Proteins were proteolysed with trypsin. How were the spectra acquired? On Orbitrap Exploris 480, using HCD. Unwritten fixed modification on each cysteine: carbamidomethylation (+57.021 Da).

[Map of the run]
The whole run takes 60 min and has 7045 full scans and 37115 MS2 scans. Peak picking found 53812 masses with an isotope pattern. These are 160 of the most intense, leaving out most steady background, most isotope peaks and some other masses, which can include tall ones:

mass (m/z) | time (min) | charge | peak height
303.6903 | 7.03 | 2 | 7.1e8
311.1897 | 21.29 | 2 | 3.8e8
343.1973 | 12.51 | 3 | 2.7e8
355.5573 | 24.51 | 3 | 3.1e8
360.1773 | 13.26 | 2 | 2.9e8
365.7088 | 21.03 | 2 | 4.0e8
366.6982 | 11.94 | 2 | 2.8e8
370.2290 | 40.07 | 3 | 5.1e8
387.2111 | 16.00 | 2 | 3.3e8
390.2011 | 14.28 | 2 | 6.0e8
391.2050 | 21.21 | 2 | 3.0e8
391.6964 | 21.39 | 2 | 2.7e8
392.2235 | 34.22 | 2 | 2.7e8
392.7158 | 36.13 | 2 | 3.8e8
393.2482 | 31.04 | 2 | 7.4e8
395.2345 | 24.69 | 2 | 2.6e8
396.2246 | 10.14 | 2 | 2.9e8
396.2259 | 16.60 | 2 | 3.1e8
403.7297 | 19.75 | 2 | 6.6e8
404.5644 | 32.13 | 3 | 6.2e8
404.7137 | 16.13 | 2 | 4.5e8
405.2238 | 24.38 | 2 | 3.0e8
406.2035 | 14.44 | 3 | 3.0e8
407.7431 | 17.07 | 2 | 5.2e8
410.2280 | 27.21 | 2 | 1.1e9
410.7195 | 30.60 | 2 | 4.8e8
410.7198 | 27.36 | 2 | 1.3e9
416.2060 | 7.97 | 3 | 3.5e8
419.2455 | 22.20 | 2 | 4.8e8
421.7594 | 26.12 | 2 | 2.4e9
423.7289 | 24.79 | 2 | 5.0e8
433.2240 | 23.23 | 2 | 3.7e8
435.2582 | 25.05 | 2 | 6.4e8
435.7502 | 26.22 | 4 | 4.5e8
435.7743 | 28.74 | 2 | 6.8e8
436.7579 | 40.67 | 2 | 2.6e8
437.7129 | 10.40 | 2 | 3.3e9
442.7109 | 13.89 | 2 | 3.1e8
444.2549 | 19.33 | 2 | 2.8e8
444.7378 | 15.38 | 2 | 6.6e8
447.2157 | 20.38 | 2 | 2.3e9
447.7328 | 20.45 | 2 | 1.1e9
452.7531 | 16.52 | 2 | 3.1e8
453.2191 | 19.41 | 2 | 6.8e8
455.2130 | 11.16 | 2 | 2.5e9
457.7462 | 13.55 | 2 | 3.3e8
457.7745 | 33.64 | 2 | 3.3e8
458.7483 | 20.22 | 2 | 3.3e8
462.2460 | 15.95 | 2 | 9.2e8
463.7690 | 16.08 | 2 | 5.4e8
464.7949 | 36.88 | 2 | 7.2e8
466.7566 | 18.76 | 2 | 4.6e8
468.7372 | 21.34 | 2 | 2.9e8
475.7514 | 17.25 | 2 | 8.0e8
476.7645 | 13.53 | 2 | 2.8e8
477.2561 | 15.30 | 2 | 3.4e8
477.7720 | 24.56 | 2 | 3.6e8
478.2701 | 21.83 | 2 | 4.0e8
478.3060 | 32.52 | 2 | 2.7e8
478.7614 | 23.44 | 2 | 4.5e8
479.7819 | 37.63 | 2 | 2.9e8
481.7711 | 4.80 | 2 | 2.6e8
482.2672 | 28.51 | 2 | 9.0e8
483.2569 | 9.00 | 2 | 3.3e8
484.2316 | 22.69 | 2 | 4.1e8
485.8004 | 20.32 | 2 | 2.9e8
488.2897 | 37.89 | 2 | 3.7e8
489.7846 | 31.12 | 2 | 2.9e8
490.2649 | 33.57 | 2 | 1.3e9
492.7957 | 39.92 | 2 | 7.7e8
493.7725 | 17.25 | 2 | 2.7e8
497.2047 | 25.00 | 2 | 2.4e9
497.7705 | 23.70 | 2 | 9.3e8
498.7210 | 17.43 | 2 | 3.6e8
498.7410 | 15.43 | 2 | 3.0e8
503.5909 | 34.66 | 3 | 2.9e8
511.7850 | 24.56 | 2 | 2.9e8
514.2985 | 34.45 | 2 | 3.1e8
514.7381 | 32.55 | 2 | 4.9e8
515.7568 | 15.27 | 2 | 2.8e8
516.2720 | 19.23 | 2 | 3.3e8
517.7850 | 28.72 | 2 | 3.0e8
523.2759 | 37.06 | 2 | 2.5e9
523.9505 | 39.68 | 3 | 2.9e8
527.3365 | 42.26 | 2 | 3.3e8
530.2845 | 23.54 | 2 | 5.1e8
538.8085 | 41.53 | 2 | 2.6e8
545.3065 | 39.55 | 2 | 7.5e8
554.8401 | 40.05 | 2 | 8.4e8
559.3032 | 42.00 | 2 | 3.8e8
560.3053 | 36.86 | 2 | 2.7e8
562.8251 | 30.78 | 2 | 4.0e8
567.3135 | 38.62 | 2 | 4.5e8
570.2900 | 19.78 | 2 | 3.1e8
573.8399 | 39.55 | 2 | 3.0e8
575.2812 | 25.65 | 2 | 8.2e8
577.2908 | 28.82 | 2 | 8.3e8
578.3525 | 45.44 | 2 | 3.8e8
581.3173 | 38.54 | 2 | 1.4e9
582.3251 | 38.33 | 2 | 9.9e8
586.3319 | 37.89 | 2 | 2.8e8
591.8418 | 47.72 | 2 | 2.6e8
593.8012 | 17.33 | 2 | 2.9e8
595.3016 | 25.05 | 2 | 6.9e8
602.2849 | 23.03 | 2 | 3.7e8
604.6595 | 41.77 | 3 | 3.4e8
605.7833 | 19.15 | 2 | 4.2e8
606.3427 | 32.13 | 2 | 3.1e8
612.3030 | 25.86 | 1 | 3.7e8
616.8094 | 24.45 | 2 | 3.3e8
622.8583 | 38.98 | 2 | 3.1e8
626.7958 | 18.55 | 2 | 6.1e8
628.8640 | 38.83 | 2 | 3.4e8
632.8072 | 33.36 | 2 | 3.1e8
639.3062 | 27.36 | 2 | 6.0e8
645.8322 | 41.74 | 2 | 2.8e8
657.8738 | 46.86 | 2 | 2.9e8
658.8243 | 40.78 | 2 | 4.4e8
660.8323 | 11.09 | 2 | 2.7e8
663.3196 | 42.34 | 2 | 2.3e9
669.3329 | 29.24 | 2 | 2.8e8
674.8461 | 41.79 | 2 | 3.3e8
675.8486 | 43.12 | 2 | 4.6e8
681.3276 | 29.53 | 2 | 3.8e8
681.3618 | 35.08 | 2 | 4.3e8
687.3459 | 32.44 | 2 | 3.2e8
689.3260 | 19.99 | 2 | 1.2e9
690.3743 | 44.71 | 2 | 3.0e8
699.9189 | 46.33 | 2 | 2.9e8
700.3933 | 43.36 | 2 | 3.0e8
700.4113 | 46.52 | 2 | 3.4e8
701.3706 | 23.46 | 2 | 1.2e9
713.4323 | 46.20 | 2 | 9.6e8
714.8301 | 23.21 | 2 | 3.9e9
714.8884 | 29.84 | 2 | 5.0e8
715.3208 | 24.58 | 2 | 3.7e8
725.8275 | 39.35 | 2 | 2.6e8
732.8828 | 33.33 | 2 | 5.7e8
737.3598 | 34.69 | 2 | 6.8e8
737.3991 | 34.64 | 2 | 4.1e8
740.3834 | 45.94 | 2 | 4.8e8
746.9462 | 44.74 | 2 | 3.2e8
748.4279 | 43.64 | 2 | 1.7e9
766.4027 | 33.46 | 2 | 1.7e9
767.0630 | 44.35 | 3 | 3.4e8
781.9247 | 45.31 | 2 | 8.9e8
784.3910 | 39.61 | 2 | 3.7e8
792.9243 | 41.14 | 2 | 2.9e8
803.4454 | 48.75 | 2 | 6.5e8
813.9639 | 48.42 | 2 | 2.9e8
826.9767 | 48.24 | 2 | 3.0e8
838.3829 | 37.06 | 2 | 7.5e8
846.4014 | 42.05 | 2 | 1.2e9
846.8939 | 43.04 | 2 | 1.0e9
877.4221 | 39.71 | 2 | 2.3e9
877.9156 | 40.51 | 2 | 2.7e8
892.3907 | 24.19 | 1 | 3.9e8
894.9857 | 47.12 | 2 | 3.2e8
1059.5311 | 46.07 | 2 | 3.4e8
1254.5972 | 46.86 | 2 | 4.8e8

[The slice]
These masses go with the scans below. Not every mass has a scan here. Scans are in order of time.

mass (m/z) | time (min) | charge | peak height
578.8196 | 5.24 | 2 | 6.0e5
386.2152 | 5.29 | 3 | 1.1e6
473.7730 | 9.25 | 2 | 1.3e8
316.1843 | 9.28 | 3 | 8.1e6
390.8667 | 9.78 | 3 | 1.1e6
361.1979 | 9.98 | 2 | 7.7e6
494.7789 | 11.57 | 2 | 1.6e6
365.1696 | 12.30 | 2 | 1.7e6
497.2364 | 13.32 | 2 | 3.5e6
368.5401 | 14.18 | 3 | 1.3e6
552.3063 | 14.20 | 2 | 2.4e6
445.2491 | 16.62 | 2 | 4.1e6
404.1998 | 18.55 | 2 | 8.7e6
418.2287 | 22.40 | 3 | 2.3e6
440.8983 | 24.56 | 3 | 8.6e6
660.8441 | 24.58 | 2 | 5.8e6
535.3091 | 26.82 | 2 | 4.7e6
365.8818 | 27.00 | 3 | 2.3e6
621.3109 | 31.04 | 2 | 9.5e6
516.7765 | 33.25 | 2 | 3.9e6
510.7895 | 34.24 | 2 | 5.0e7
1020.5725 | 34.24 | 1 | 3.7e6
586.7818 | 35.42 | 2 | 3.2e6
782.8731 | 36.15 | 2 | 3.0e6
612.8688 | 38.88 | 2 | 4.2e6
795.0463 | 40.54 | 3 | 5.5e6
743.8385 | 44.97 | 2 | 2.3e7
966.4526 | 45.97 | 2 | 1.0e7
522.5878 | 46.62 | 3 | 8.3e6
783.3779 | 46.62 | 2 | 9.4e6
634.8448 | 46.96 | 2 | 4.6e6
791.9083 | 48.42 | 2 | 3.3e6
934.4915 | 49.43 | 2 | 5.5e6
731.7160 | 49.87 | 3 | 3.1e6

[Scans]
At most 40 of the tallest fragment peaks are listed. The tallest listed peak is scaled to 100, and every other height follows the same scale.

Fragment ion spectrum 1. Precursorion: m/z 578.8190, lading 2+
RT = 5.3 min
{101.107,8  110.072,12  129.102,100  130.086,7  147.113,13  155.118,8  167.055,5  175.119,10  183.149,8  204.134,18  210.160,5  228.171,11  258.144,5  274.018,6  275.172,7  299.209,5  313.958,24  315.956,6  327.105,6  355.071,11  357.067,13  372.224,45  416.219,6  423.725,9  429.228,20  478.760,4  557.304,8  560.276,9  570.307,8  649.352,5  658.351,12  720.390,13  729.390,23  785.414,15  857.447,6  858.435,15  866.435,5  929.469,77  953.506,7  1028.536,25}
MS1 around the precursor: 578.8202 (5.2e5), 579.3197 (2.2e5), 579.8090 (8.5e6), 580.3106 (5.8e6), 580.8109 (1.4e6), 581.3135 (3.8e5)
ID: KVAEATGQPAGK [0.99]
Labelled peaks:
| m/z | ion |
|---|---|
| 101.107 | a1 |
| 129.102 | y1-H2O |
| 130.086 | y1-NH3 |
| 147.113 | y1 |
| 204.134 | y2 |
| 210.160 | b2-H2O |
| 228.171 | b2 |
| 258.144 | y3-NH3 |
| 275.172 | y3 |
| 299.209 | b3 |
| 372.224 | y4 |
| 557.304 | y6 |
| 570.307 | precursor-NH3^2+ |
| 658.351 | y7 |
| 729.390 | y8 |
| 785.414 | b8 |
| 858.435 | y9 |
| 929.469 | y10 |
| 953.506 | b10 |
| 1028.536 | y11 |

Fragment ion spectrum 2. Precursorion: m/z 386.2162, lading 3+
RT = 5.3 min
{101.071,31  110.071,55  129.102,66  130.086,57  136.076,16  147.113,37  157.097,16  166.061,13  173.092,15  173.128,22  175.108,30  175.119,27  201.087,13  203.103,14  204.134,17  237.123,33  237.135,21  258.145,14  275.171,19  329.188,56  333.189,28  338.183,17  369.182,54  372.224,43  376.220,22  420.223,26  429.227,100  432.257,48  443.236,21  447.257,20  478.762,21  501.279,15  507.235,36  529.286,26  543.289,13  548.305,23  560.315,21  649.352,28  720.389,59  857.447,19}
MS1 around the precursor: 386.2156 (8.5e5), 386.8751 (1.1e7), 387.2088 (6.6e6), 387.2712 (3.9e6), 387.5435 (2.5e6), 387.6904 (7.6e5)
The same neutral mass as scan 1, at another charge and at about the same time. The peaks in common include that scan's y1, y2, y3 and y4.
ID: KVAEATGQPAGK [0.90]
Labelled peaks:
| m/z | ion |
|---|---|
| 101.071 | immonium Q |
| 129.102 | y1-H2O |
| 130.086 | y1-NH3 |
| 147.113 | y1 |
| 204.134 | y2 |
| 258.145 | y3-NH3 |
| 275.171 | y3 |
| 372.224 | y4 |

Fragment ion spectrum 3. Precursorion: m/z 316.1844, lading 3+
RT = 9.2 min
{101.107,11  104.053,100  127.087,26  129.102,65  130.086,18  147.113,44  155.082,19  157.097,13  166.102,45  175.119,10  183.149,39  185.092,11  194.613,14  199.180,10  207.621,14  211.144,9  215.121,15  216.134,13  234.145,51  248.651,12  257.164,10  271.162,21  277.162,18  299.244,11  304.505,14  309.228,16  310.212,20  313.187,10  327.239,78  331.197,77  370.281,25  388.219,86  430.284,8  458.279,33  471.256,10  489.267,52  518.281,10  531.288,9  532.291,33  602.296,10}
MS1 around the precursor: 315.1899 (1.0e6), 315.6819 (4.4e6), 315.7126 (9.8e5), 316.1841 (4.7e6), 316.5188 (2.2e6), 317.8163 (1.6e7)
ID: KVVMTGPSK [0.99]
Labelled peaks:
| m/z | ion |
|---|---|
| 101.107 | a1 |
| 104.053 | immonium M |
| 127.087 | int. GP-CO |
| 129.102 | y1-H2O |
| 130.086 | y1-NH3 |
| 147.113 | y1 |
| 155.082 | int. GP |
| 157.097 | y3-H2O^2+ |
| 166.102 | y3^2+ |
| 185.092 | int. PS |
| 194.613 | y4^2+ |
| 211.144 | b2-NH3 |
| 216.134 | y2-H2O |
| 234.145 | y2 |
| 271.162 | b5-H2O^2+ |
| 299.244 | a3 |
| 309.228 | b3-H2O |
| 310.212 | b3-NH3 |
| 313.187 | y3-H2O |
| 327.239 | b3 |
| 331.197 | y3 |
| 388.219 | y4 |
| 430.284 | a4 |
| 458.279 | b4 |
| 471.256 | y5-H2O |
| 489.267 | y5 |
| 602.296 | y6-H2O |

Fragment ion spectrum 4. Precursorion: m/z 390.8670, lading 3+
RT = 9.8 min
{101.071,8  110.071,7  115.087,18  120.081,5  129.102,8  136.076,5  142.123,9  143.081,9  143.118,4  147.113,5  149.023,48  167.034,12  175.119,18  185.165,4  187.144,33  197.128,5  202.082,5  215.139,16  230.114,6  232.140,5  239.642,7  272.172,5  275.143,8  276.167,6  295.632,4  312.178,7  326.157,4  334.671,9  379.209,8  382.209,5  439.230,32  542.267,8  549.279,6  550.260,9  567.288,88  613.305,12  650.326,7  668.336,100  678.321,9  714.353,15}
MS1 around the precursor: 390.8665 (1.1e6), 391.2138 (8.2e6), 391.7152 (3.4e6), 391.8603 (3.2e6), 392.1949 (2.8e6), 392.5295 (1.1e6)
ID: AASGGLTATEHR [0.99]
Labelled peaks:
| m/z | ion |
|---|---|
| 110.071 | immonium H |
| 115.087 | a2 |
| 143.081 | b2 |
| 175.119 | y1 |
| 202.082 | int. SGG |
| 230.114 | b3 |
| 312.178 | y2 |
| 439.230 | b6-H2O |
| 542.267 | y4 |
| 613.305 | y5 |
| 714.353 | y6 |

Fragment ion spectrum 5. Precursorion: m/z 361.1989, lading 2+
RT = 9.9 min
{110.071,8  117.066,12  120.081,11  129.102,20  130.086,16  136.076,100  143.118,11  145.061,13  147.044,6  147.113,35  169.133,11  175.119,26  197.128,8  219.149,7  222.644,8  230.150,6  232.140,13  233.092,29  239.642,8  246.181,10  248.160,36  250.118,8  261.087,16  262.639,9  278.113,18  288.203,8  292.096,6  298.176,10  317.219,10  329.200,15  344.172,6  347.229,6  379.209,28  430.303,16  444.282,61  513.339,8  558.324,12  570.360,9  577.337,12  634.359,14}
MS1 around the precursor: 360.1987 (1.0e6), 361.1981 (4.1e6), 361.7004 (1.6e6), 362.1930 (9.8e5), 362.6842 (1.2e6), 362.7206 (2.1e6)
ID: SGM[+15.9949]LAVK [0.99]
Labelled peaks:
| m/z | ion |
|---|---|
| 117.066 | a2 |
| 129.102 | y1-H2O |
| 130.086 | y1-NH3 |
| 145.061 | b2 |
| 147.113 | y1 |
| 246.181 | y2 |
| 292.096 | b3 |
| 317.219 | y3 |
| 329.200 | precursor-CH4SO^2+ |
| 430.303 | y4 |
| 513.339 | y5-CH4SO |
| 570.360 | y6-CH4SO |
| 577.337 | y5 |
| 634.359 | y6 |

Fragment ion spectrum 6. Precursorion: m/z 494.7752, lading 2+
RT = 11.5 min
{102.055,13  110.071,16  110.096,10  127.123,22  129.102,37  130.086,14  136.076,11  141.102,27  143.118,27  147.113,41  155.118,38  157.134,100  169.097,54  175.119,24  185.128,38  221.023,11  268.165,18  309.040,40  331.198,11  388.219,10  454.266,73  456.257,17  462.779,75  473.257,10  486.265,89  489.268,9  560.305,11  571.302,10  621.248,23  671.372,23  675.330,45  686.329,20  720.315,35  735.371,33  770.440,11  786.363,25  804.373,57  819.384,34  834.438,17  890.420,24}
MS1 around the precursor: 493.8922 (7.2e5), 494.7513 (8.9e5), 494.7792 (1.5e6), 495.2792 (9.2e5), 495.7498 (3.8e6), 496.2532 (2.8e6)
Relative to scan 3, this peptide measures about 42.00 Da heavier. Recurring here: scan 3's y1, y3, y4 and y5.
ID: [+26.0157]-KVVM[+15.9949]TGPSK [0.90]
Labelled peaks:
| m/z | ion |
|---|---|
| 127.123 | a1 |
| 129.102 | y1-H2O |
| 130.086 | y1-NH3 |
| 147.113 | y1 |
| 155.118 | b1 |
| 331.198 | y3 |
| 388.219 | y4 |
| 462.779 | precursor-CH4SO^2+ |
| 486.265 | precursor-NH3^2+ |
| 489.268 | y5 |
| 671.372 | y7-CH4SO |
| 735.371 | y7 |
| 770.440 | y8-CH4SO |
| 834.438 | y8 |

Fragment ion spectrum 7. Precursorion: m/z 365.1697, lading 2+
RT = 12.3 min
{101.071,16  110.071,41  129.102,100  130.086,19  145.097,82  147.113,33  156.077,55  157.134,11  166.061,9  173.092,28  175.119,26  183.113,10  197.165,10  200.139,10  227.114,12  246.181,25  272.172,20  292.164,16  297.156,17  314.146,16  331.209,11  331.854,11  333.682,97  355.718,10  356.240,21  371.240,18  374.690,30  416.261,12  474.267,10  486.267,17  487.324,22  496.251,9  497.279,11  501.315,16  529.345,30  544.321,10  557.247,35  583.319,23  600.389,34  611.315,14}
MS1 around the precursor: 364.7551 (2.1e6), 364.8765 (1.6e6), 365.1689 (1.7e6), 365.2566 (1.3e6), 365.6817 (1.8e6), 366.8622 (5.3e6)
ID: TAGWSAH [0.95]
Labelled peaks:
| m/z | ion |
|---|---|
| 110.071 | immonium H |
| 145.097 | a2 |
| 156.077 | y1 |
| 173.092 | b2 |
| 227.114 | y2 |
| 314.146 | y3 |
| 557.247 | y5 |

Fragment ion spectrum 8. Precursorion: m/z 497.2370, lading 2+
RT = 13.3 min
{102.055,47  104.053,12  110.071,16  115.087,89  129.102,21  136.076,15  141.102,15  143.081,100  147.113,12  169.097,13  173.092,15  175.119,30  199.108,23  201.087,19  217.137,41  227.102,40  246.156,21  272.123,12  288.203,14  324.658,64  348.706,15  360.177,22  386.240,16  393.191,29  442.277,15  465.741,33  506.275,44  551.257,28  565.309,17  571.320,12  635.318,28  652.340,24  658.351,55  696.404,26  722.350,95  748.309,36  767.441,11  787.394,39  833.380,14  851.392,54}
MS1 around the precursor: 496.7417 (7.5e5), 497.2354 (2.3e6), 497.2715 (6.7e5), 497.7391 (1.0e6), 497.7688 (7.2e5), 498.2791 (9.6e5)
ID: AAESELM[+15.9949]AR [0.99]
Labelled peaks:
| m/z | ion |
|---|---|
| 102.055 | immonium E |
| 104.053 | immonium M |
| 115.087 | a2 |
| 143.081 | b2 |
| 173.092 | int. AE-CO |
| 175.119 | y1 |
| 201.087 | int. AE |
| 246.156 | y2 |
| 272.123 | b3 |
| 393.191 | y3 |
| 442.277 | y4-CH4SO |
| 506.275 | y4 |
| 571.320 | y5-CH4SO |
| 635.318 | y5 |
| 658.351 | y6-CH4SO |
| 722.350 | y6 |
| 787.394 | y7-CH4SO |
| 833.380 | y7-H2O |
| 851.392 | y7 |

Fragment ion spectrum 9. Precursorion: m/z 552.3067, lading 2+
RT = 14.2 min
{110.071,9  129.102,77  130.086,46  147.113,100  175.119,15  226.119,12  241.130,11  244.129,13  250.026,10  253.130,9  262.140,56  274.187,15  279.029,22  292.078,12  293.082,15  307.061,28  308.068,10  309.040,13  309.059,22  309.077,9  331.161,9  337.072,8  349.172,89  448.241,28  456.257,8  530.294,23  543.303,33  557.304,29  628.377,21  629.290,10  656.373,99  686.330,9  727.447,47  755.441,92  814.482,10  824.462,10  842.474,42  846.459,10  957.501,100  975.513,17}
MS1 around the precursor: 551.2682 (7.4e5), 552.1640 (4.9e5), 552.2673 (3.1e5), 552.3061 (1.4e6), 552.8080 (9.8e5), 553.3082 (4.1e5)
ID: TREGLVVSDK [0.99]
Labelled peaks:
| m/z | ion |
|---|---|
| 129.102 | y1-H2O |
| 130.086 | y1-NH3 |
| 147.113 | y1 |
| 241.130 | b2-NH3 |
| 244.129 | y2-H2O |
| 262.140 | y2 |
| 331.161 | y3-H2O |
| 349.172 | y3 |
| 448.241 | y4 |
| 456.257 | int. REGL |
| 543.303 | precursor-H2O^2+ |
| 557.304 | b5 |
| 628.377 | a6 |
| 656.373 | b6 |
| 727.447 | a7 |
| 755.441 | b7 |
| 814.482 | a8 |
| 824.462 | b8-H2O |
| 842.474 | b8 |
| 846.459 | y8 |
| 957.501 | b9 |

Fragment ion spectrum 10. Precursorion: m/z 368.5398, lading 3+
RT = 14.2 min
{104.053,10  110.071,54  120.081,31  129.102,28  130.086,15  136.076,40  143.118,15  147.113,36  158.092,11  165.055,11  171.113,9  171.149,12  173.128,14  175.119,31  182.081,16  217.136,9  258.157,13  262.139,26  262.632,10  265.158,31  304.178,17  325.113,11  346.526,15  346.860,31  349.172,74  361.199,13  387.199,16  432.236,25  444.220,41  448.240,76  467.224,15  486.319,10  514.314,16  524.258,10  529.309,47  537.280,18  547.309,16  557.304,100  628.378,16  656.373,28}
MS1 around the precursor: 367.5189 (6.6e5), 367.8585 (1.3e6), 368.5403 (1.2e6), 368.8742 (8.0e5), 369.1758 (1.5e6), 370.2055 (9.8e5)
Same neutral mass as scan 9, in a different charge state and at about the same time. Shared peaks include scan 9's b5, b6, y1, y2, y3 and y4.
ID: TREGLVVSDK [0.99]
Labelled peaks:
| m/z | ion |
|---|---|
| 129.102 | y1-H2O |
| 130.086 | y1-NH3 |
| 143.118 | int. GL-CO |
| 147.113 | y1 |
| 171.113 | int. GL |
| 258.157 | b2 |
| 262.139 | y2 |
| 349.172 | y3 |
| 387.199 | b3 |
| 444.220 | b4 |
| 448.240 | y4 |
| 529.309 | a5 |
| 547.309 | y5 |
| 557.304 | b5 |
| 628.378 | a6 |
| 656.373 | b6 |

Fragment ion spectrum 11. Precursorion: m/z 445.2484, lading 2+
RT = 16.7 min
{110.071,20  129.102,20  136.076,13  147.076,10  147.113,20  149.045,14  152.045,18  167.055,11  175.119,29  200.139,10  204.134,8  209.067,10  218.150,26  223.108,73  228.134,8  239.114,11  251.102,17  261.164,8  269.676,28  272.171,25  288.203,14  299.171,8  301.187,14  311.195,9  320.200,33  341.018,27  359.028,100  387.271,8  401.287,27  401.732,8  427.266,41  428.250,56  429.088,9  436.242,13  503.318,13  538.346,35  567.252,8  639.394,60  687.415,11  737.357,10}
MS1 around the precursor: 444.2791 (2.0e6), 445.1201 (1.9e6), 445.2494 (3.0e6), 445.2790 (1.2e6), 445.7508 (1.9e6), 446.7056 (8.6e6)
ID: SYTHIIR [0.99]
Labelled peaks:
| m/z | ion |
|---|---|
| 110.071 | immonium H |
| 136.076 | immonium Y |
| 175.119 | y1 |
| 223.108 | a2 |
| 239.114 | int. TH |
| 251.102 | b2 |
| 261.164 | y4-NH3^2+ |
| 269.676 | y4^2+ |
| 288.203 | y2 |
| 311.195 | y5-H2O^2+ |
| 320.200 | y5^2+ |
| 401.287 | y3 |
| 401.732 | y6^2+ |
| 436.242 | precursor-H2O^2+ |
| 538.346 | y4 |
| 639.394 | y5 |

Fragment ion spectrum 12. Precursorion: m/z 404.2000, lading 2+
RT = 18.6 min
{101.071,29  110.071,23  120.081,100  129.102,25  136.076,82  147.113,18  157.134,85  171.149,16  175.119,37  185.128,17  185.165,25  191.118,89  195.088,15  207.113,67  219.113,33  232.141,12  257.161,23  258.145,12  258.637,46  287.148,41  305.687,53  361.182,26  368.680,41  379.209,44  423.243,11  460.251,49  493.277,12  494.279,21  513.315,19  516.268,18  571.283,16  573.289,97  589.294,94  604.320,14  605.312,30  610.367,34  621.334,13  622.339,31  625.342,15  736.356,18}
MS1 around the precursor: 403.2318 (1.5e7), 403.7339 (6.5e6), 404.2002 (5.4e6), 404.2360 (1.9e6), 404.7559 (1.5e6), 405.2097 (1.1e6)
ID: AFEVADR [0.90]
Labelled peaks:
| m/z | ion |
|---|---|
| 120.081 | immonium F |
| 175.119 | y1 |
| 191.118 | a2 |
| 219.113 | b2 |
| 361.182 | y3 |
| 460.251 | y4 |
| 571.283 | y5-H2O |
| 589.294 | y5 |
| 736.356 | y6 |

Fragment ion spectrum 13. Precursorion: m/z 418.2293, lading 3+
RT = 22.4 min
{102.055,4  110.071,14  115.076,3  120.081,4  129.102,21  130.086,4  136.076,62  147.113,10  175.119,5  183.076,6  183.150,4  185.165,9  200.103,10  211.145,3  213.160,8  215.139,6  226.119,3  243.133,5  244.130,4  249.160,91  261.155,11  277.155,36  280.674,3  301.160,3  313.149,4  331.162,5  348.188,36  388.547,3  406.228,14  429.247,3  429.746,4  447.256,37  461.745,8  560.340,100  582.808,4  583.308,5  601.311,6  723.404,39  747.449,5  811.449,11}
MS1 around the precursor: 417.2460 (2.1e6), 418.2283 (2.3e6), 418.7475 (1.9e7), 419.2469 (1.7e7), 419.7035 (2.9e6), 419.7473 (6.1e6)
ID: AQIEPLHAM[+15.9949]VK [0.90]
Labelled peaks:
| m/z | ion |
|---|---|
| 102.055 | immonium E |
| 110.071 | immonium H |
| 129.102 | y1-H2O |
| 130.086 | y1-NH3 |
| 147.113 | y1 |
| 183.076 | b2-NH3 |
| 200.103 | b2 |
| 301.160 | y5^2+ |
| 406.228 | y7^2+ |
| 461.745 | y8-H2O^2+ |
| 582.808 | y10-NH3^2+ |
| 583.308 | y10-NH3^2+ isotope |
| 601.311 | y5 |
| 747.449 | y7-CH4SO |
| 811.449 | y7 |

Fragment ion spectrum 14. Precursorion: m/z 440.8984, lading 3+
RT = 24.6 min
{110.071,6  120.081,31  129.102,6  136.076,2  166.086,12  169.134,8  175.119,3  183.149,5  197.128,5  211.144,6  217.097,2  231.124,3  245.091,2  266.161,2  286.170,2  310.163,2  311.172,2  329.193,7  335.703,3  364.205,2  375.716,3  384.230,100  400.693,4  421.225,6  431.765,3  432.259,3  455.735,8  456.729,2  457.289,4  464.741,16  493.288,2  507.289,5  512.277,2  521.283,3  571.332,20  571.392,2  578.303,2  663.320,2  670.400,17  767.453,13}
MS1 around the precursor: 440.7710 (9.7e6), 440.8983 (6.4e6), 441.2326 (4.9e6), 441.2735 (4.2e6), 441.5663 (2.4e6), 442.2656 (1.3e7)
ID: KHNLPHNSLNF [0.99]
Labelled peaks:
| m/z | ion |
|---|---|
| 110.071 | immonium H |
| 120.081 | immonium F |
| 166.086 | y1 |
| 266.161 | b2 |
| 364.205 | b6^2+ |
| 421.225 | b7^2+ |
| 455.735 | b8-H2O^2+ |
| 464.741 | b8^2+ |
| 493.288 | b4 |
| 512.277 | b9-H2O^2+ |
| 521.283 | b9^2+ |
| 578.303 | b10^2+ |
| 663.320 | int. PHNSLN |

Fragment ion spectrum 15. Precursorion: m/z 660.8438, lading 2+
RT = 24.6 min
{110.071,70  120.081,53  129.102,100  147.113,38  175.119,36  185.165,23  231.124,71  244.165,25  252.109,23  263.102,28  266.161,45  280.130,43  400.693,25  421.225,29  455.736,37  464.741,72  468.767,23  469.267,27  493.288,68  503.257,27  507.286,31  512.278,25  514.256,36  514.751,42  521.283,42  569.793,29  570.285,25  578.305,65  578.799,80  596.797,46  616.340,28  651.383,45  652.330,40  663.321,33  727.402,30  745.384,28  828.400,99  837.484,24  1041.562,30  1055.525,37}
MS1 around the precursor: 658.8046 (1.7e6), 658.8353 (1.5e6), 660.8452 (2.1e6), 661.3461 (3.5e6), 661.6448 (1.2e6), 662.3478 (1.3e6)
The same neutral mass as scan 14, at another charge and at about the same time. Shared peaks include scan 14's b2, b4, b7^2+, b8^2+, b9^2+ and b10^2+.
ID: KHNLPHNSLNF [0.99]
Labelled peaks:
| m/z | ion |
|---|---|
| 110.071 | immonium H |
| 120.081 | immonium F |
| 252.109 | int. HN |
| 263.102 | y2-NH3 |
| 266.161 | b2 |
| 280.130 | y2 |
| 421.225 | b7^2+ |
| 455.736 | b8-H2O^2+ |
| 464.741 | b8^2+ |
| 493.288 | b4 |
| 512.278 | b9-H2O^2+ |
| 521.283 | b9^2+ |
| 569.793 | b10-NH3^2+ |
| 578.305 | b10^2+ |
| 596.797 | y10^2+ |
| 652.330 | precursor-NH3^2+ |
| 663.321 | int. PHNSLN |
| 727.402 | b6 |
| 828.400 | y7 |
| 1041.562 | b9 |
| 1055.525 | y9 |

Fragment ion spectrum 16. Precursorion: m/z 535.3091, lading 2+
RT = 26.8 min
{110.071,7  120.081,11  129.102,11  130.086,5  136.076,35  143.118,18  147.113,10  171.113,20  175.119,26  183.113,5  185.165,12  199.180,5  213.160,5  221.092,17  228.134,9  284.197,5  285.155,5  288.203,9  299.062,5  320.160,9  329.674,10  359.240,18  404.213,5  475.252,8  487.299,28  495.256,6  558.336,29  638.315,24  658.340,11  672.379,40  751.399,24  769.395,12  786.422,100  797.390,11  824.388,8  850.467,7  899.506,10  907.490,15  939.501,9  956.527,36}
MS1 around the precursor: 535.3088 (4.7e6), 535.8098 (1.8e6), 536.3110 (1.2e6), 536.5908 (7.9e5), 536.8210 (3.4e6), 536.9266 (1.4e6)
ID: LGINNAQAIR [0.99]
Labelled peaks:
| m/z | ion |
|---|---|
| 143.118 | a2 |
| 171.113 | b2 |
| 175.119 | y1 |
| 228.134 | int. IN |
| 284.197 | b3 |
| 285.155 | int. GIN |
| 288.203 | y2 |
| 359.240 | y3 |
| 487.299 | y4 |
| 495.256 | b5-NH3 |
| 558.336 | y5 |
| 672.379 | y6 |
| 769.395 | y7-NH3 |
| 786.422 | y7 |
| 899.506 | y8 |
| 939.501 | y9-NH3 |
| 956.527 | y9 |

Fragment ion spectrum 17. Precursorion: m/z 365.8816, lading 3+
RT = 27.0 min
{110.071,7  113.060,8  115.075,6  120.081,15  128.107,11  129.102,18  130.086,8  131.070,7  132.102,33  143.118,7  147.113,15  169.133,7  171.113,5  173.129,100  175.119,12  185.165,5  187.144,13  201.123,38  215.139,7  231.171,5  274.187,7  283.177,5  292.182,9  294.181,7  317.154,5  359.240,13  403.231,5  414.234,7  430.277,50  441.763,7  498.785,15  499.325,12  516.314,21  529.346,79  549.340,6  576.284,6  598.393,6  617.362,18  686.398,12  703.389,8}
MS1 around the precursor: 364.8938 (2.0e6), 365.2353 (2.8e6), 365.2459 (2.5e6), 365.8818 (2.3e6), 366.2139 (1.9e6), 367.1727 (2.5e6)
ID: VGGPVHGVVFK [0.99]
Labelled peaks:
| m/z | ion |
|---|---|
| 110.071 | immonium H |
| 120.081 | immonium F |
| 129.102 | a2 |
| 130.086 | y1-NH3 |
| 147.113 | y1 |
| 294.181 | y2 |
| 441.763 | y8^2+ |
| 498.785 | y10^2+ |
| 549.340 | y5 |
| 686.398 | y6 |
| 703.389 | b8 |

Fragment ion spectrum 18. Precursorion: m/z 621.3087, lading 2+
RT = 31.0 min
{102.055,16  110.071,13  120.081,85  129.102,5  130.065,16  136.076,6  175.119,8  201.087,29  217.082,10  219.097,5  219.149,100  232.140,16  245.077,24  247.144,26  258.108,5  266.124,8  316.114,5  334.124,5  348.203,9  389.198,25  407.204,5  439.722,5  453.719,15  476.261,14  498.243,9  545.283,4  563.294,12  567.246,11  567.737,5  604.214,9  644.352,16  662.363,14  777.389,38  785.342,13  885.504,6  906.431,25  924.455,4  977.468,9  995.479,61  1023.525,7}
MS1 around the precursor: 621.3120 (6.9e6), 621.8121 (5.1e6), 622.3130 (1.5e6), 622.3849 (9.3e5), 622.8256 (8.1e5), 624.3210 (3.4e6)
ID: VFPIHQSVDEA [0.65]
Labelled peaks:
| m/z | ion |
|---|---|
| 102.055 | immonium E |
| 110.071 | immonium H |
| 120.081 | immonium F |
| 201.087 | y2-H2O |
| 217.082 | int. DE-CO |
| 219.097 | y2 |
| 219.149 | a2 |
| 245.077 | int. DE |
| 247.144 | b2 |
| 266.124 | int. HQ |
| 316.114 | y3-H2O |
| 334.124 | y3 |
| 348.203 | int. PIH |
| 476.261 | int. PIHQ |
| 498.243 | y9^2+ |
| 563.294 | int. PIHQS |
| 662.363 | int. PIHQSV |
| 785.342 | y7 |
| 977.468 | y9-H2O |
| 995.479 | y9 |
| 1023.525 | b9 |

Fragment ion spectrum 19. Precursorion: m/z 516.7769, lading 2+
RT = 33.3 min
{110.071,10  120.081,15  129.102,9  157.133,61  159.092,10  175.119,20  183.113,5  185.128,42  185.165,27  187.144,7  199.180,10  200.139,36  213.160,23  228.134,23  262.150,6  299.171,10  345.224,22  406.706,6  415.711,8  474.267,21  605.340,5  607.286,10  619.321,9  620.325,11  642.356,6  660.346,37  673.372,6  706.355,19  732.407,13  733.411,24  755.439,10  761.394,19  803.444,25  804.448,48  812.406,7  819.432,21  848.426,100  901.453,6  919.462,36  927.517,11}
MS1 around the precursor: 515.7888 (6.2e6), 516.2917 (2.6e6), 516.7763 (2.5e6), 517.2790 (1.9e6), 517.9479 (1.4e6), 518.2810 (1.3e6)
ID: LASTWEGIR [0.99]
Labelled peaks:
| m/z | ion |
|---|---|
| 157.133 | a2 |
| 159.092 | immonium W |
| 175.119 | y1 |
| 185.128 | b2 |
| 345.224 | y3 |
| 415.711 | y7-H2O^2+ |
| 474.267 | y4 |
| 660.346 | y5 |
| 761.394 | y6 |
| 848.426 | y7 |
| 901.453 | y8-H2O |
| 919.462 | y8 |

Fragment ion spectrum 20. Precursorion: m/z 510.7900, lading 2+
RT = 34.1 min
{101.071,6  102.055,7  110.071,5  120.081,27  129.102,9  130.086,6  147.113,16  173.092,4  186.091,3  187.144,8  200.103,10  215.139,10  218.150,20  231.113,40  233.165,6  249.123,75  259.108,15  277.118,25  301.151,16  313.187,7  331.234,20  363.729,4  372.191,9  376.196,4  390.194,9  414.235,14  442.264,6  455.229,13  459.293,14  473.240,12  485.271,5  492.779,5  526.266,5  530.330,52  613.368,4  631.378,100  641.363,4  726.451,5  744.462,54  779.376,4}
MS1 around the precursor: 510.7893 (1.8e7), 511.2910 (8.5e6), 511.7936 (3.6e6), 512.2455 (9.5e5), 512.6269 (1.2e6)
ID: EFLTAQIAK [0.99]
Labelled peaks:
| m/z | ion |
|---|---|
| 101.071 | immonium Q |
| 102.055 | a1 |
| 120.081 | immonium F |
| 129.102 | y1-H2O |
| 130.086 | y1-NH3 |
| 147.113 | y1 |
| 173.092 | int. TA |
| 187.144 | int. LT-CO |
| 200.103 | int. AQ |
| 215.139 | int. LT |
| 218.150 | y2 |
| 249.123 | a2 |
| 259.108 | b2-H2O |
| 277.118 | b2 |
| 301.151 | int. TAQ |
| 313.187 | int. AQI |
| 331.234 | y3 |
| 363.729 | y7-H2O^2+ |
| 372.191 | b3-H2O |
| 414.235 | int. LTAQ |
| 442.264 | y4-NH3 |
| 459.293 | y4 |
| 473.240 | b4-H2O |
| 530.330 | y5 |
| 613.368 | y6-H2O |
| 631.378 | y6 |
| 726.451 | y7-H2O |
| 744.462 | y7 |

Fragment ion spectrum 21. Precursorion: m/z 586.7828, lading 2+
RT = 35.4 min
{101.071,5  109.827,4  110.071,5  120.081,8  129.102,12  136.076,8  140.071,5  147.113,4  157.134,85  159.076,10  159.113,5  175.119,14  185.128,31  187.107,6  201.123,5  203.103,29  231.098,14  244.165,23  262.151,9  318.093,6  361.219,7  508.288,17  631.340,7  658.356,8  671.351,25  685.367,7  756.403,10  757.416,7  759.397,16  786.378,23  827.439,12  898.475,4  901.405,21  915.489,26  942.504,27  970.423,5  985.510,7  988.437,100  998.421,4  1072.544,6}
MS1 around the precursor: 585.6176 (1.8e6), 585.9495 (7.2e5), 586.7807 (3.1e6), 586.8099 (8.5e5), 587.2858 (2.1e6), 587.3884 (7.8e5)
ID: ALSDDYFVSR [0.99]
Labelled peaks:
| m/z | ion |
|---|---|
| 120.081 | immonium F |
| 136.076 | immonium Y |
| 157.134 | a2 |
| 159.113 | int. VS-CO |
| 175.119 | y1 |
| 185.128 | b2 |
| 187.107 | int. VS |
| 201.123 | int. LS |
| 244.165 | a3 |
| 262.151 | y2 |
| 318.093 | int. SDD |
| 361.219 | y3 |
| 508.288 | y4 |
| 671.351 | y5 |
| 786.378 | y6 |
| 901.405 | y7 |
| 970.423 | y8-H2O |
| 988.437 | y8 |

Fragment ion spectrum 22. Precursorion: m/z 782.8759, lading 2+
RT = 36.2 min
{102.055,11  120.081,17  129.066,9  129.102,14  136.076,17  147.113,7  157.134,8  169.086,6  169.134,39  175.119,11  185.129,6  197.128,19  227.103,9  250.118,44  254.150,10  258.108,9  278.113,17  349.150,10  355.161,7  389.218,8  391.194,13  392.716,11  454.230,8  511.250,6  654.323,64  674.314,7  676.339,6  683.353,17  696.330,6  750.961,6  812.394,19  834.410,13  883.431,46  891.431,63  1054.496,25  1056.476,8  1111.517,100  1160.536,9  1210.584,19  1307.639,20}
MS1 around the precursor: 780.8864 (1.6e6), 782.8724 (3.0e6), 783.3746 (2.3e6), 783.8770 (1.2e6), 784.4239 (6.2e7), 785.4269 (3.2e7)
ID: AGEPVGYGGTWVSER [0.99]
Labelled peaks:
| m/z | ion |
|---|---|
| 102.055 | immonium E |
| 129.066 | b2 |
| 136.076 | immonium Y |
| 169.134 | int. PV-CO |
| 175.119 | y1 |
| 197.128 | int. PV |
| 227.103 | int. EP |
| 254.150 | int. PVG |
| 258.108 | b3 |
| 278.113 | int. GYG |
| 355.161 | b4 |
| 391.194 | y3 |
| 454.230 | b5 |
| 511.250 | b6 |
| 654.323 | y12^2+ |
| 674.314 | b7 |
| 676.339 | y5 |
| 834.410 | y7 |
| 891.431 | y8 |
| 1054.496 | y9 |
| 1111.517 | y10 |
| 1210.584 | y11 |
| 1307.639 | y12 |

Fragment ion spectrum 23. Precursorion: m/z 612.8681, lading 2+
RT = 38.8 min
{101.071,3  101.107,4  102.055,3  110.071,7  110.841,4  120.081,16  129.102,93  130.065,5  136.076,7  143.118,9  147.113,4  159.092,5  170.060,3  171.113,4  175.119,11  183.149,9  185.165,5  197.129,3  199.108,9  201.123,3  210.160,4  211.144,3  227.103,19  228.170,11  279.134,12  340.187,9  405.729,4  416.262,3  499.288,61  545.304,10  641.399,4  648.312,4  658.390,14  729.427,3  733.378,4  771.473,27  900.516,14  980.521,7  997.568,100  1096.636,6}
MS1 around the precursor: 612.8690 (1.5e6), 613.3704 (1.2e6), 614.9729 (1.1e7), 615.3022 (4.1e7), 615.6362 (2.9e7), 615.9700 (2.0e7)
ID: KVPELIEQLR [0.99]
Labelled peaks:
| m/z | ion |
|---|---|
| 101.071 | immonium Q |
| 101.107 | a1 |
| 102.055 | immonium E |
| 175.119 | y1 |
| 197.129 | int. VP |
| 199.108 | int. PE-CO |
| 210.160 | b2-H2O |
| 211.144 | b2-NH3 |
| 227.103 | int. PE |
| 228.170 | b2 |
| 340.187 | int. PEL |
| 416.262 | y3 |
| 499.288 | y8^2+ |
| 545.304 | y4 |
| 658.390 | y5 |
| 771.473 | y6 |
| 900.516 | y7 |
| 997.568 | y8 |
| 1096.636 | y9 |

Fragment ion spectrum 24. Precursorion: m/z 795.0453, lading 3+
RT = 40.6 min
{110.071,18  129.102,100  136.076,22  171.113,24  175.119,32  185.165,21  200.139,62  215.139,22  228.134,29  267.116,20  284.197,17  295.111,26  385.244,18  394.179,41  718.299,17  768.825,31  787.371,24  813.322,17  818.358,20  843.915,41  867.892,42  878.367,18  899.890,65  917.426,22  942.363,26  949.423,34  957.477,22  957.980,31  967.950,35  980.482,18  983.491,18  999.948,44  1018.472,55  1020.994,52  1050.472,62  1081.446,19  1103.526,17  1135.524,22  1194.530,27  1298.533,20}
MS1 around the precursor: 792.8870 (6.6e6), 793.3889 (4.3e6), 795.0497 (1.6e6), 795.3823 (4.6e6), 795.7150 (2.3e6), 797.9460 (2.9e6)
ID: LGITTVYVTHDQIEAM[+15.9949]TM[+15.9949]GDR [0.99]
Labelled peaks:
| m/z | ion |
|---|---|
| 110.071 | immonium H |
| 136.076 | immonium Y |
| 171.113 | b2 |
| 175.119 | y1 |
| 284.197 | b3 |
| 385.244 | b4 |
| 718.299 | y12^2+ |
| 768.825 | y13^2+ |
| 813.322 | y7 |
| 818.358 | y14^2+ |
| 867.892 | y15-CH4SO^2+ |
| 878.367 | y8-CH4SO |
| 899.890 | y15^2+ |
| 917.426 | y16-CH4SO^2+ |
| 942.363 | y8 |
| 949.423 | y16^2+ |
| 967.950 | y17-CH4SO^2+ |
| 999.948 | y17^2+ |
| 1018.472 | y18-CH4SO^2+ |
| 1050.472 | y18^2+ |
| 1103.526 | y20-CH4SO^2+ |
| 1135.524 | y20^2+ |
| 1298.533 | y11 |

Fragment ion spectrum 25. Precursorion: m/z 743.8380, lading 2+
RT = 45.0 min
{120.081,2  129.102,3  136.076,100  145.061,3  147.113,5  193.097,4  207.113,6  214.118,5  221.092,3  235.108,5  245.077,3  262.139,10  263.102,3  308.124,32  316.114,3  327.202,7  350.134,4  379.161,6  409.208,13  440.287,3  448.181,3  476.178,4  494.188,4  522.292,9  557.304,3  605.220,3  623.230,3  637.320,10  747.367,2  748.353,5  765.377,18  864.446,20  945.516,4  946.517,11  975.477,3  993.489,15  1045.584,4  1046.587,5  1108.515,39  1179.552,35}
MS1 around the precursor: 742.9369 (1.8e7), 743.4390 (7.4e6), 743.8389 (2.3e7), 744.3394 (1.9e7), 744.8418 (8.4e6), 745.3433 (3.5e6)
ID: SGYADEVQDLFDK [0.99]
Labelled peaks:
| m/z | ion |
|---|---|
| 120.081 | immonium F |
| 129.102 | y1-H2O |
| 136.076 | immonium Y |
| 145.061 | b2 |
| 147.113 | y1 |
| 193.097 | int. GY-CO |
| 207.113 | int. YA-CO |
| 221.092 | int. GY |
| 235.108 | int. YA |
| 245.077 | int. DE |
| 262.139 | y2 |
| 263.102 | int. FD |
| 308.124 | b3 |
| 316.114 | int. ADE |
| 350.134 | int. YAD |
| 379.161 | b4 |
| 409.208 | y3 |
| 476.178 | b5-H2O |
| 494.188 | b5 |
| 522.292 | y4 |
| 605.220 | b6-H2O |
| 623.230 | b6 |
| 637.320 | y5 |
| 747.367 | y6-H2O |
| 748.353 | y6-NH3 |
| 765.377 | y6 |
| 864.446 | y7 |
| 975.477 | y8-H2O |
| 993.489 | y8 |
| 1108.515 | y9 |
| 1179.552 | y10 |

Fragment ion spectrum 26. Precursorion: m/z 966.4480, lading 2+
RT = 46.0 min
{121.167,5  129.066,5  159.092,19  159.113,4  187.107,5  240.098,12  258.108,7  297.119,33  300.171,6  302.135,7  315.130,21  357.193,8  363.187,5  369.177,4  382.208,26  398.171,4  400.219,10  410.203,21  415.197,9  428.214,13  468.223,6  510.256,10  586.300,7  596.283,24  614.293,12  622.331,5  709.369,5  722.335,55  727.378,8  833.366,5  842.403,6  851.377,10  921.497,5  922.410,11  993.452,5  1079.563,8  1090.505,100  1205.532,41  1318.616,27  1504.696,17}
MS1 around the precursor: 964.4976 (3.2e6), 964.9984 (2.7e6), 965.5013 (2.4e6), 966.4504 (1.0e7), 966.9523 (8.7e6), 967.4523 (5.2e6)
ID: EQGLWLDPAAEPDFSEK [0.90]
Labelled peaks:
| m/z | ion |
|---|---|
| 159.092 | immonium W |
| 240.098 | b2-H2O |
| 258.108 | b2 |
| 297.119 | b3-H2O |
| 300.171 | int. LW |
| 315.130 | b3 |
| 357.193 | int. GLW |
| 363.187 | y3 |
| 369.177 | int. PAAE |
| 400.219 | a4 |
| 410.203 | b4-H2O |
| 415.197 | int. WLD |
| 428.214 | b4 |
| 510.256 | y4 |
| 586.300 | a5 |
| 596.283 | b5-H2O |
| 614.293 | b5 |
| 709.369 | b6-H2O |
| 722.335 | y6 |
| 727.378 | b6 |
| 833.366 | y7-H2O |
| 842.403 | b7 |
| 851.377 | y7 |
| 922.410 | y8 |
| 993.452 | y9 |
| 1090.505 | y10 |
| 1205.532 | y11 |
| 1318.616 | y12 |
| 1504.696 | y13 |

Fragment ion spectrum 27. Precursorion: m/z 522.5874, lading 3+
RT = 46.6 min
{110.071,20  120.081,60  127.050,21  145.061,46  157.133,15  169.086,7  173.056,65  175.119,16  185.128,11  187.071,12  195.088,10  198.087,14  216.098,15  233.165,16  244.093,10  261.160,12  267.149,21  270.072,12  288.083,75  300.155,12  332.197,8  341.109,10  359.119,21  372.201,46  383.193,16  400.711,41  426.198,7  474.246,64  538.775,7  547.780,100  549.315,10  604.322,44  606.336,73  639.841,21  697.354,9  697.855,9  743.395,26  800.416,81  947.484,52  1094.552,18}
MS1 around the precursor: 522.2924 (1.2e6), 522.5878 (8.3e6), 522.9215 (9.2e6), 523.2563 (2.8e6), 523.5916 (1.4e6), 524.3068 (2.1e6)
ID: DGDALFFGHGFNIR [0.99]
Labelled peaks:
| m/z | ion |
|---|---|
| 110.071 | immonium H |
| 120.081 | immonium F |
| 145.061 | a2 |
| 157.133 | int. AL-CO |
| 173.056 | b2 |
| 175.119 | y1 |
| 185.128 | int. AL |
| 187.071 | int. DA |
| 195.088 | int. GH |
| 233.165 | int. LF-CO |
| 244.093 | int. GDA |
| 261.160 | int. LF |
| 270.072 | b3-H2O |
| 288.083 | b3 |
| 300.155 | int. DAL |
| 332.197 | int. ALF |
| 341.109 | b4-H2O |
| 359.119 | b4 |
| 372.201 | y6^2+ |
| 400.711 | y7^2+ |
| 474.246 | y8^2+ |
| 547.780 | y9^2+ |
| 549.315 | y4 |
| 604.322 | y10^2+ |
| 606.336 | y5 |
| 639.841 | y11^2+ |
| 697.354 | y12^2+ |
| 697.855 | y12^2+ isotope |
| 743.395 | y6 |
| 800.416 | y7 |
| 947.484 | y8 |
| 1094.552 | y9 |

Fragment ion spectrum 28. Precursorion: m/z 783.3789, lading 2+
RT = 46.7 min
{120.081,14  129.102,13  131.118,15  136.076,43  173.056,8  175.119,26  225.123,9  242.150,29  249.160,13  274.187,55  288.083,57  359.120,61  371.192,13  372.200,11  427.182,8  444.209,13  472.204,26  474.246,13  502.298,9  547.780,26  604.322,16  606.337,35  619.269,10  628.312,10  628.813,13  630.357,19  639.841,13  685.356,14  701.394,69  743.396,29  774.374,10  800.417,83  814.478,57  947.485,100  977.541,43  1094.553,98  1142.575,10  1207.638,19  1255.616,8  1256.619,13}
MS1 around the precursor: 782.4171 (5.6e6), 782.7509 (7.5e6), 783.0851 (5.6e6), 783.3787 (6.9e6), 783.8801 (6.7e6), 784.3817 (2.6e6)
The same neutral mass as scan 27, at another charge and at about the same time. The peaks in common include that scan's y6, y7, y8, y8^2+, y9, y9^2+, y10^2+ and y11^2+.
ID: DGDALFFGHGFNIR [0.99]
Labelled peaks:
| m/z | ion |
|---|---|
| 120.081 | immonium F |
| 173.056 | b2 |
| 175.119 | y1 |
| 288.083 | b3 |
| 359.120 | b4 |
| 444.209 | a5 |
| 472.204 | b5 |
| 474.246 | y8^2+ |
| 547.780 | y9^2+ |
| 604.322 | y10^2+ |
| 606.337 | y5 |
| 619.269 | b6 |
| 639.841 | y11^2+ |
| 743.396 | y6 |
| 774.374 | precursor-H2O^2+ |
| 800.417 | y7 |
| 947.485 | y8 |
| 1094.553 | y9 |
| 1207.638 | y10 |
Probably mixed in: LQELKDELGDNLYIAQLDVR, charge 3, m/z 782.42; its peaks: b2 242.150, y2 274.187, b3 371.192, y4 502.298, y5 630.357, y6 701.394, y7 814.478, y8 977.541, b11 1255.616

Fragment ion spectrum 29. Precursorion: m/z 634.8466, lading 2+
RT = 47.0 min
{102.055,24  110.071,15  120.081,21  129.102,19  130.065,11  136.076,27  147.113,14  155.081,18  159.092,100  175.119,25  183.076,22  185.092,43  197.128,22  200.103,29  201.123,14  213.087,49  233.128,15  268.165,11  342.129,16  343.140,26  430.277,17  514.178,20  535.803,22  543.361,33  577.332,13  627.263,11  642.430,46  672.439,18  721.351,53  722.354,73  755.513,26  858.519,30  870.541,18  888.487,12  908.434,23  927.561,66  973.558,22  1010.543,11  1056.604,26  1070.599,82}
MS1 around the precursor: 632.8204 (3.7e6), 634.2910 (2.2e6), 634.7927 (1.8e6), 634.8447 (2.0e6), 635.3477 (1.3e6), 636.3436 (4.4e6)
ID: N[+0.9840]PEGDIVLAALR [0.99]
Labelled peaks:
| m/z | ion |
|---|---|
| 102.055 | immonium E |
| 175.119 | y1 |
| 185.092 | a2 |
| 213.087 | b2 |
| 342.129 | b3 |
| 430.277 | y4 |
| 514.178 | b5 |
| 543.361 | y5 |
| 577.332 | y11^2+ |
| 627.263 | b6 |
| 642.430 | y6 |
| 755.513 | y7 |
| 870.541 | y8 |
| 927.561 | y9 |
| 1056.604 | y10 |

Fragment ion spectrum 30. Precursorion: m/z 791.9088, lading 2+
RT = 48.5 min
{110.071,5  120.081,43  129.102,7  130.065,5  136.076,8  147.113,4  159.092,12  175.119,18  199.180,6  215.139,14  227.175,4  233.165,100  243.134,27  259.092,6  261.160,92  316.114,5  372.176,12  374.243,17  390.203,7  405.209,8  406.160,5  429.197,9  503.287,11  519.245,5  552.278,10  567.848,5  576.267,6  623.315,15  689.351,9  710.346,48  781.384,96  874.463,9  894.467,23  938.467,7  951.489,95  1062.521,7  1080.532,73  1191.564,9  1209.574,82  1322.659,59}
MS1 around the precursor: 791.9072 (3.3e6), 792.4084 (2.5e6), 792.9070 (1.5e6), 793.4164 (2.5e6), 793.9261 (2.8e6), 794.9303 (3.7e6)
ID: FIIEEGIASAFTER [0.99]
Labelled peaks:
| m/z | ion |
|---|---|
| 120.081 | immonium F |
| 175.119 | y1 |
| 199.180 | int. II-CO |
| 215.139 | int. IE-CO |
| 227.175 | int. II |
| 233.165 | a2 |
| 243.134 | int. IE |
| 259.092 | int. EE |
| 261.160 | b2 |
| 316.114 | int. EEG |
| 372.176 | int. IEE |
| 374.243 | b3 |
| 405.209 | y3 |
| 429.197 | int. IEEG |
| 503.287 | b4 |
| 552.278 | y4 |
| 623.315 | y5 |
| 689.351 | b6 |
| 710.346 | y6 |
| 781.384 | y7 |
| 894.467 | y8 |
| 951.489 | y9 |
| 1062.521 | y10-H2O |
| 1080.532 | y10 |
| 1191.564 | y11-H2O |
| 1209.574 | y11 |
| 1322.659 | y12 |

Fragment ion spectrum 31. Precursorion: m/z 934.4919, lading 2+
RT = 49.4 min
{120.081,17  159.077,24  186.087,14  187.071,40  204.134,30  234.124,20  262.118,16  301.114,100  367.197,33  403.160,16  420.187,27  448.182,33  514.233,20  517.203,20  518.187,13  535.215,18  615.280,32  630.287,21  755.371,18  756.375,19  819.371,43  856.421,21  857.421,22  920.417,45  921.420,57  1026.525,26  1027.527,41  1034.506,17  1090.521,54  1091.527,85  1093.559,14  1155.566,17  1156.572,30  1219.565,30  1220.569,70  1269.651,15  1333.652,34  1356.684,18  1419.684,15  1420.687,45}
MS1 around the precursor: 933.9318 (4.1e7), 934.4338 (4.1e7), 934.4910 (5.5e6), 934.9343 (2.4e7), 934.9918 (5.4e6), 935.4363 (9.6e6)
ID: unknown

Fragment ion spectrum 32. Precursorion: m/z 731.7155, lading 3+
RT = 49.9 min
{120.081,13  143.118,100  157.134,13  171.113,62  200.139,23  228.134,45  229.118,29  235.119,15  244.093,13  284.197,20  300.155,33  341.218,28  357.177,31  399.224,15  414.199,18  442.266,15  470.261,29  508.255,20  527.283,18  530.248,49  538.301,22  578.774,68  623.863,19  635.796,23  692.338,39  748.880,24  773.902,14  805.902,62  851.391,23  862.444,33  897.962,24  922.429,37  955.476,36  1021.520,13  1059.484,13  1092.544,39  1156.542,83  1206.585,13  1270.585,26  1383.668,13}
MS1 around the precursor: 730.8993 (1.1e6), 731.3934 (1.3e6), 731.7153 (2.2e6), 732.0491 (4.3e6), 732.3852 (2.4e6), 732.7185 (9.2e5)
ID: GLLDAINILNPHAEVDVM[+15.9949]SR [0.99]
Labelled peaks:
| m/z | ion |
|---|---|
| 143.118 | a2 |
| 171.113 | b2 |
| 200.139 | int. IN-CO |
| 228.134 | int. IN |
| 229.118 | int. LD |
| 235.119 | int. PH |
| 284.197 | b3 |
| 300.155 | int. LDA |
| 341.218 | int. INI |
| 399.224 | b4 |
| 414.199 | int. DAIN |
| 442.266 | a5 |
| 470.261 | b5 |
| 508.255 | y4 |
| 530.248 | y9^2+ |
| 578.774 | y10^2+ |
| 635.796 | y11^2+ |
| 692.338 | y12^2+ |
| 748.880 | y13^2+ |
| 773.902 | y14-CH4SO^2+ |
| 805.902 | y14^2+ |
| 851.391 | y7 |
| 862.444 | y15^2+ |
| 897.962 | y16^2+ |
| 922.429 | y8 |
| 955.476 | y17^2+ |
| 1059.484 | y9 |
| 1092.544 | y10-CH4SO |
| 1156.542 | y10 |
| 1206.585 | y11-CH4SO |
| 1270.585 | y11 |
| 1383.668 | y12 |

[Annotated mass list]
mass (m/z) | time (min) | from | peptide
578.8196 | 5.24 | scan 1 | KVAEATGQPAGK
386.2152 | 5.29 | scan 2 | KVAEATGQPAGK
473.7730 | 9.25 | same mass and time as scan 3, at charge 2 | KVVMTGPSK
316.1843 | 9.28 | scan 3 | KVVMTGPSK
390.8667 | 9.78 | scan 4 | AASGGLTATEHR
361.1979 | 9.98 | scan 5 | SGM[+15.9949]LAVK
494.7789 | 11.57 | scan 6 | [+26.0157]-KVVM[+15.9949]TGPSK
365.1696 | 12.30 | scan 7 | TAGWSAH
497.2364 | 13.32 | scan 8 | AAESELM[+15.9949]AR
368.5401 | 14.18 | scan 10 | TREGLVVSDK
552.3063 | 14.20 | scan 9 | TREGLVVSDK
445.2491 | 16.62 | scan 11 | SYTHIIR
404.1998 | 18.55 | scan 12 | AFEVADR
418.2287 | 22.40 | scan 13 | AQIEPLHAM[+15.9949]VK
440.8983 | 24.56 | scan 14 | KHNLPHNSLNF
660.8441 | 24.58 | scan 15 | KHNLPHNSLNF
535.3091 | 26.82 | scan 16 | LGINNAQAIR
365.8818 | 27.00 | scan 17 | VGGPVHGVVFK
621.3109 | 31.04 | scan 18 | VFPIHQSVDEA (uncertain)
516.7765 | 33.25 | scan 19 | LASTWEGIR
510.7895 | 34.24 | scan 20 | EFLTAQIAK
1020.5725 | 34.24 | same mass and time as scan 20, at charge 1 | EFLTAQIAK
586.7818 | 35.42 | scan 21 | ALSDDYFVSR
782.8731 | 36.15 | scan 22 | AGEPVGYGGTWVSER
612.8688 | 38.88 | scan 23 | KVPELIEQLR
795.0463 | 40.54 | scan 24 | LGITTVYVTHDQIEAM[+15.9949]TM[+15.9949]GDR
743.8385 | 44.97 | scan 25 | SGYADEVQDLFDK
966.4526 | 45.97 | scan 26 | EQGLWLDPAAEPDFSEK
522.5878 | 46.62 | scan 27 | DGDALFFGHGFNIR
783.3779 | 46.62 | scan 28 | DGDALFFGHGFNIR
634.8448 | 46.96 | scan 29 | N[+0.9840]PEGDIVLAALR
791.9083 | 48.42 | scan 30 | FIIEEGIASAFTER
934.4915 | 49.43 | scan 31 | unassigned
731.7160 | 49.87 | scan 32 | GLLDAINILNPHAEVDVM[+15.9949]SR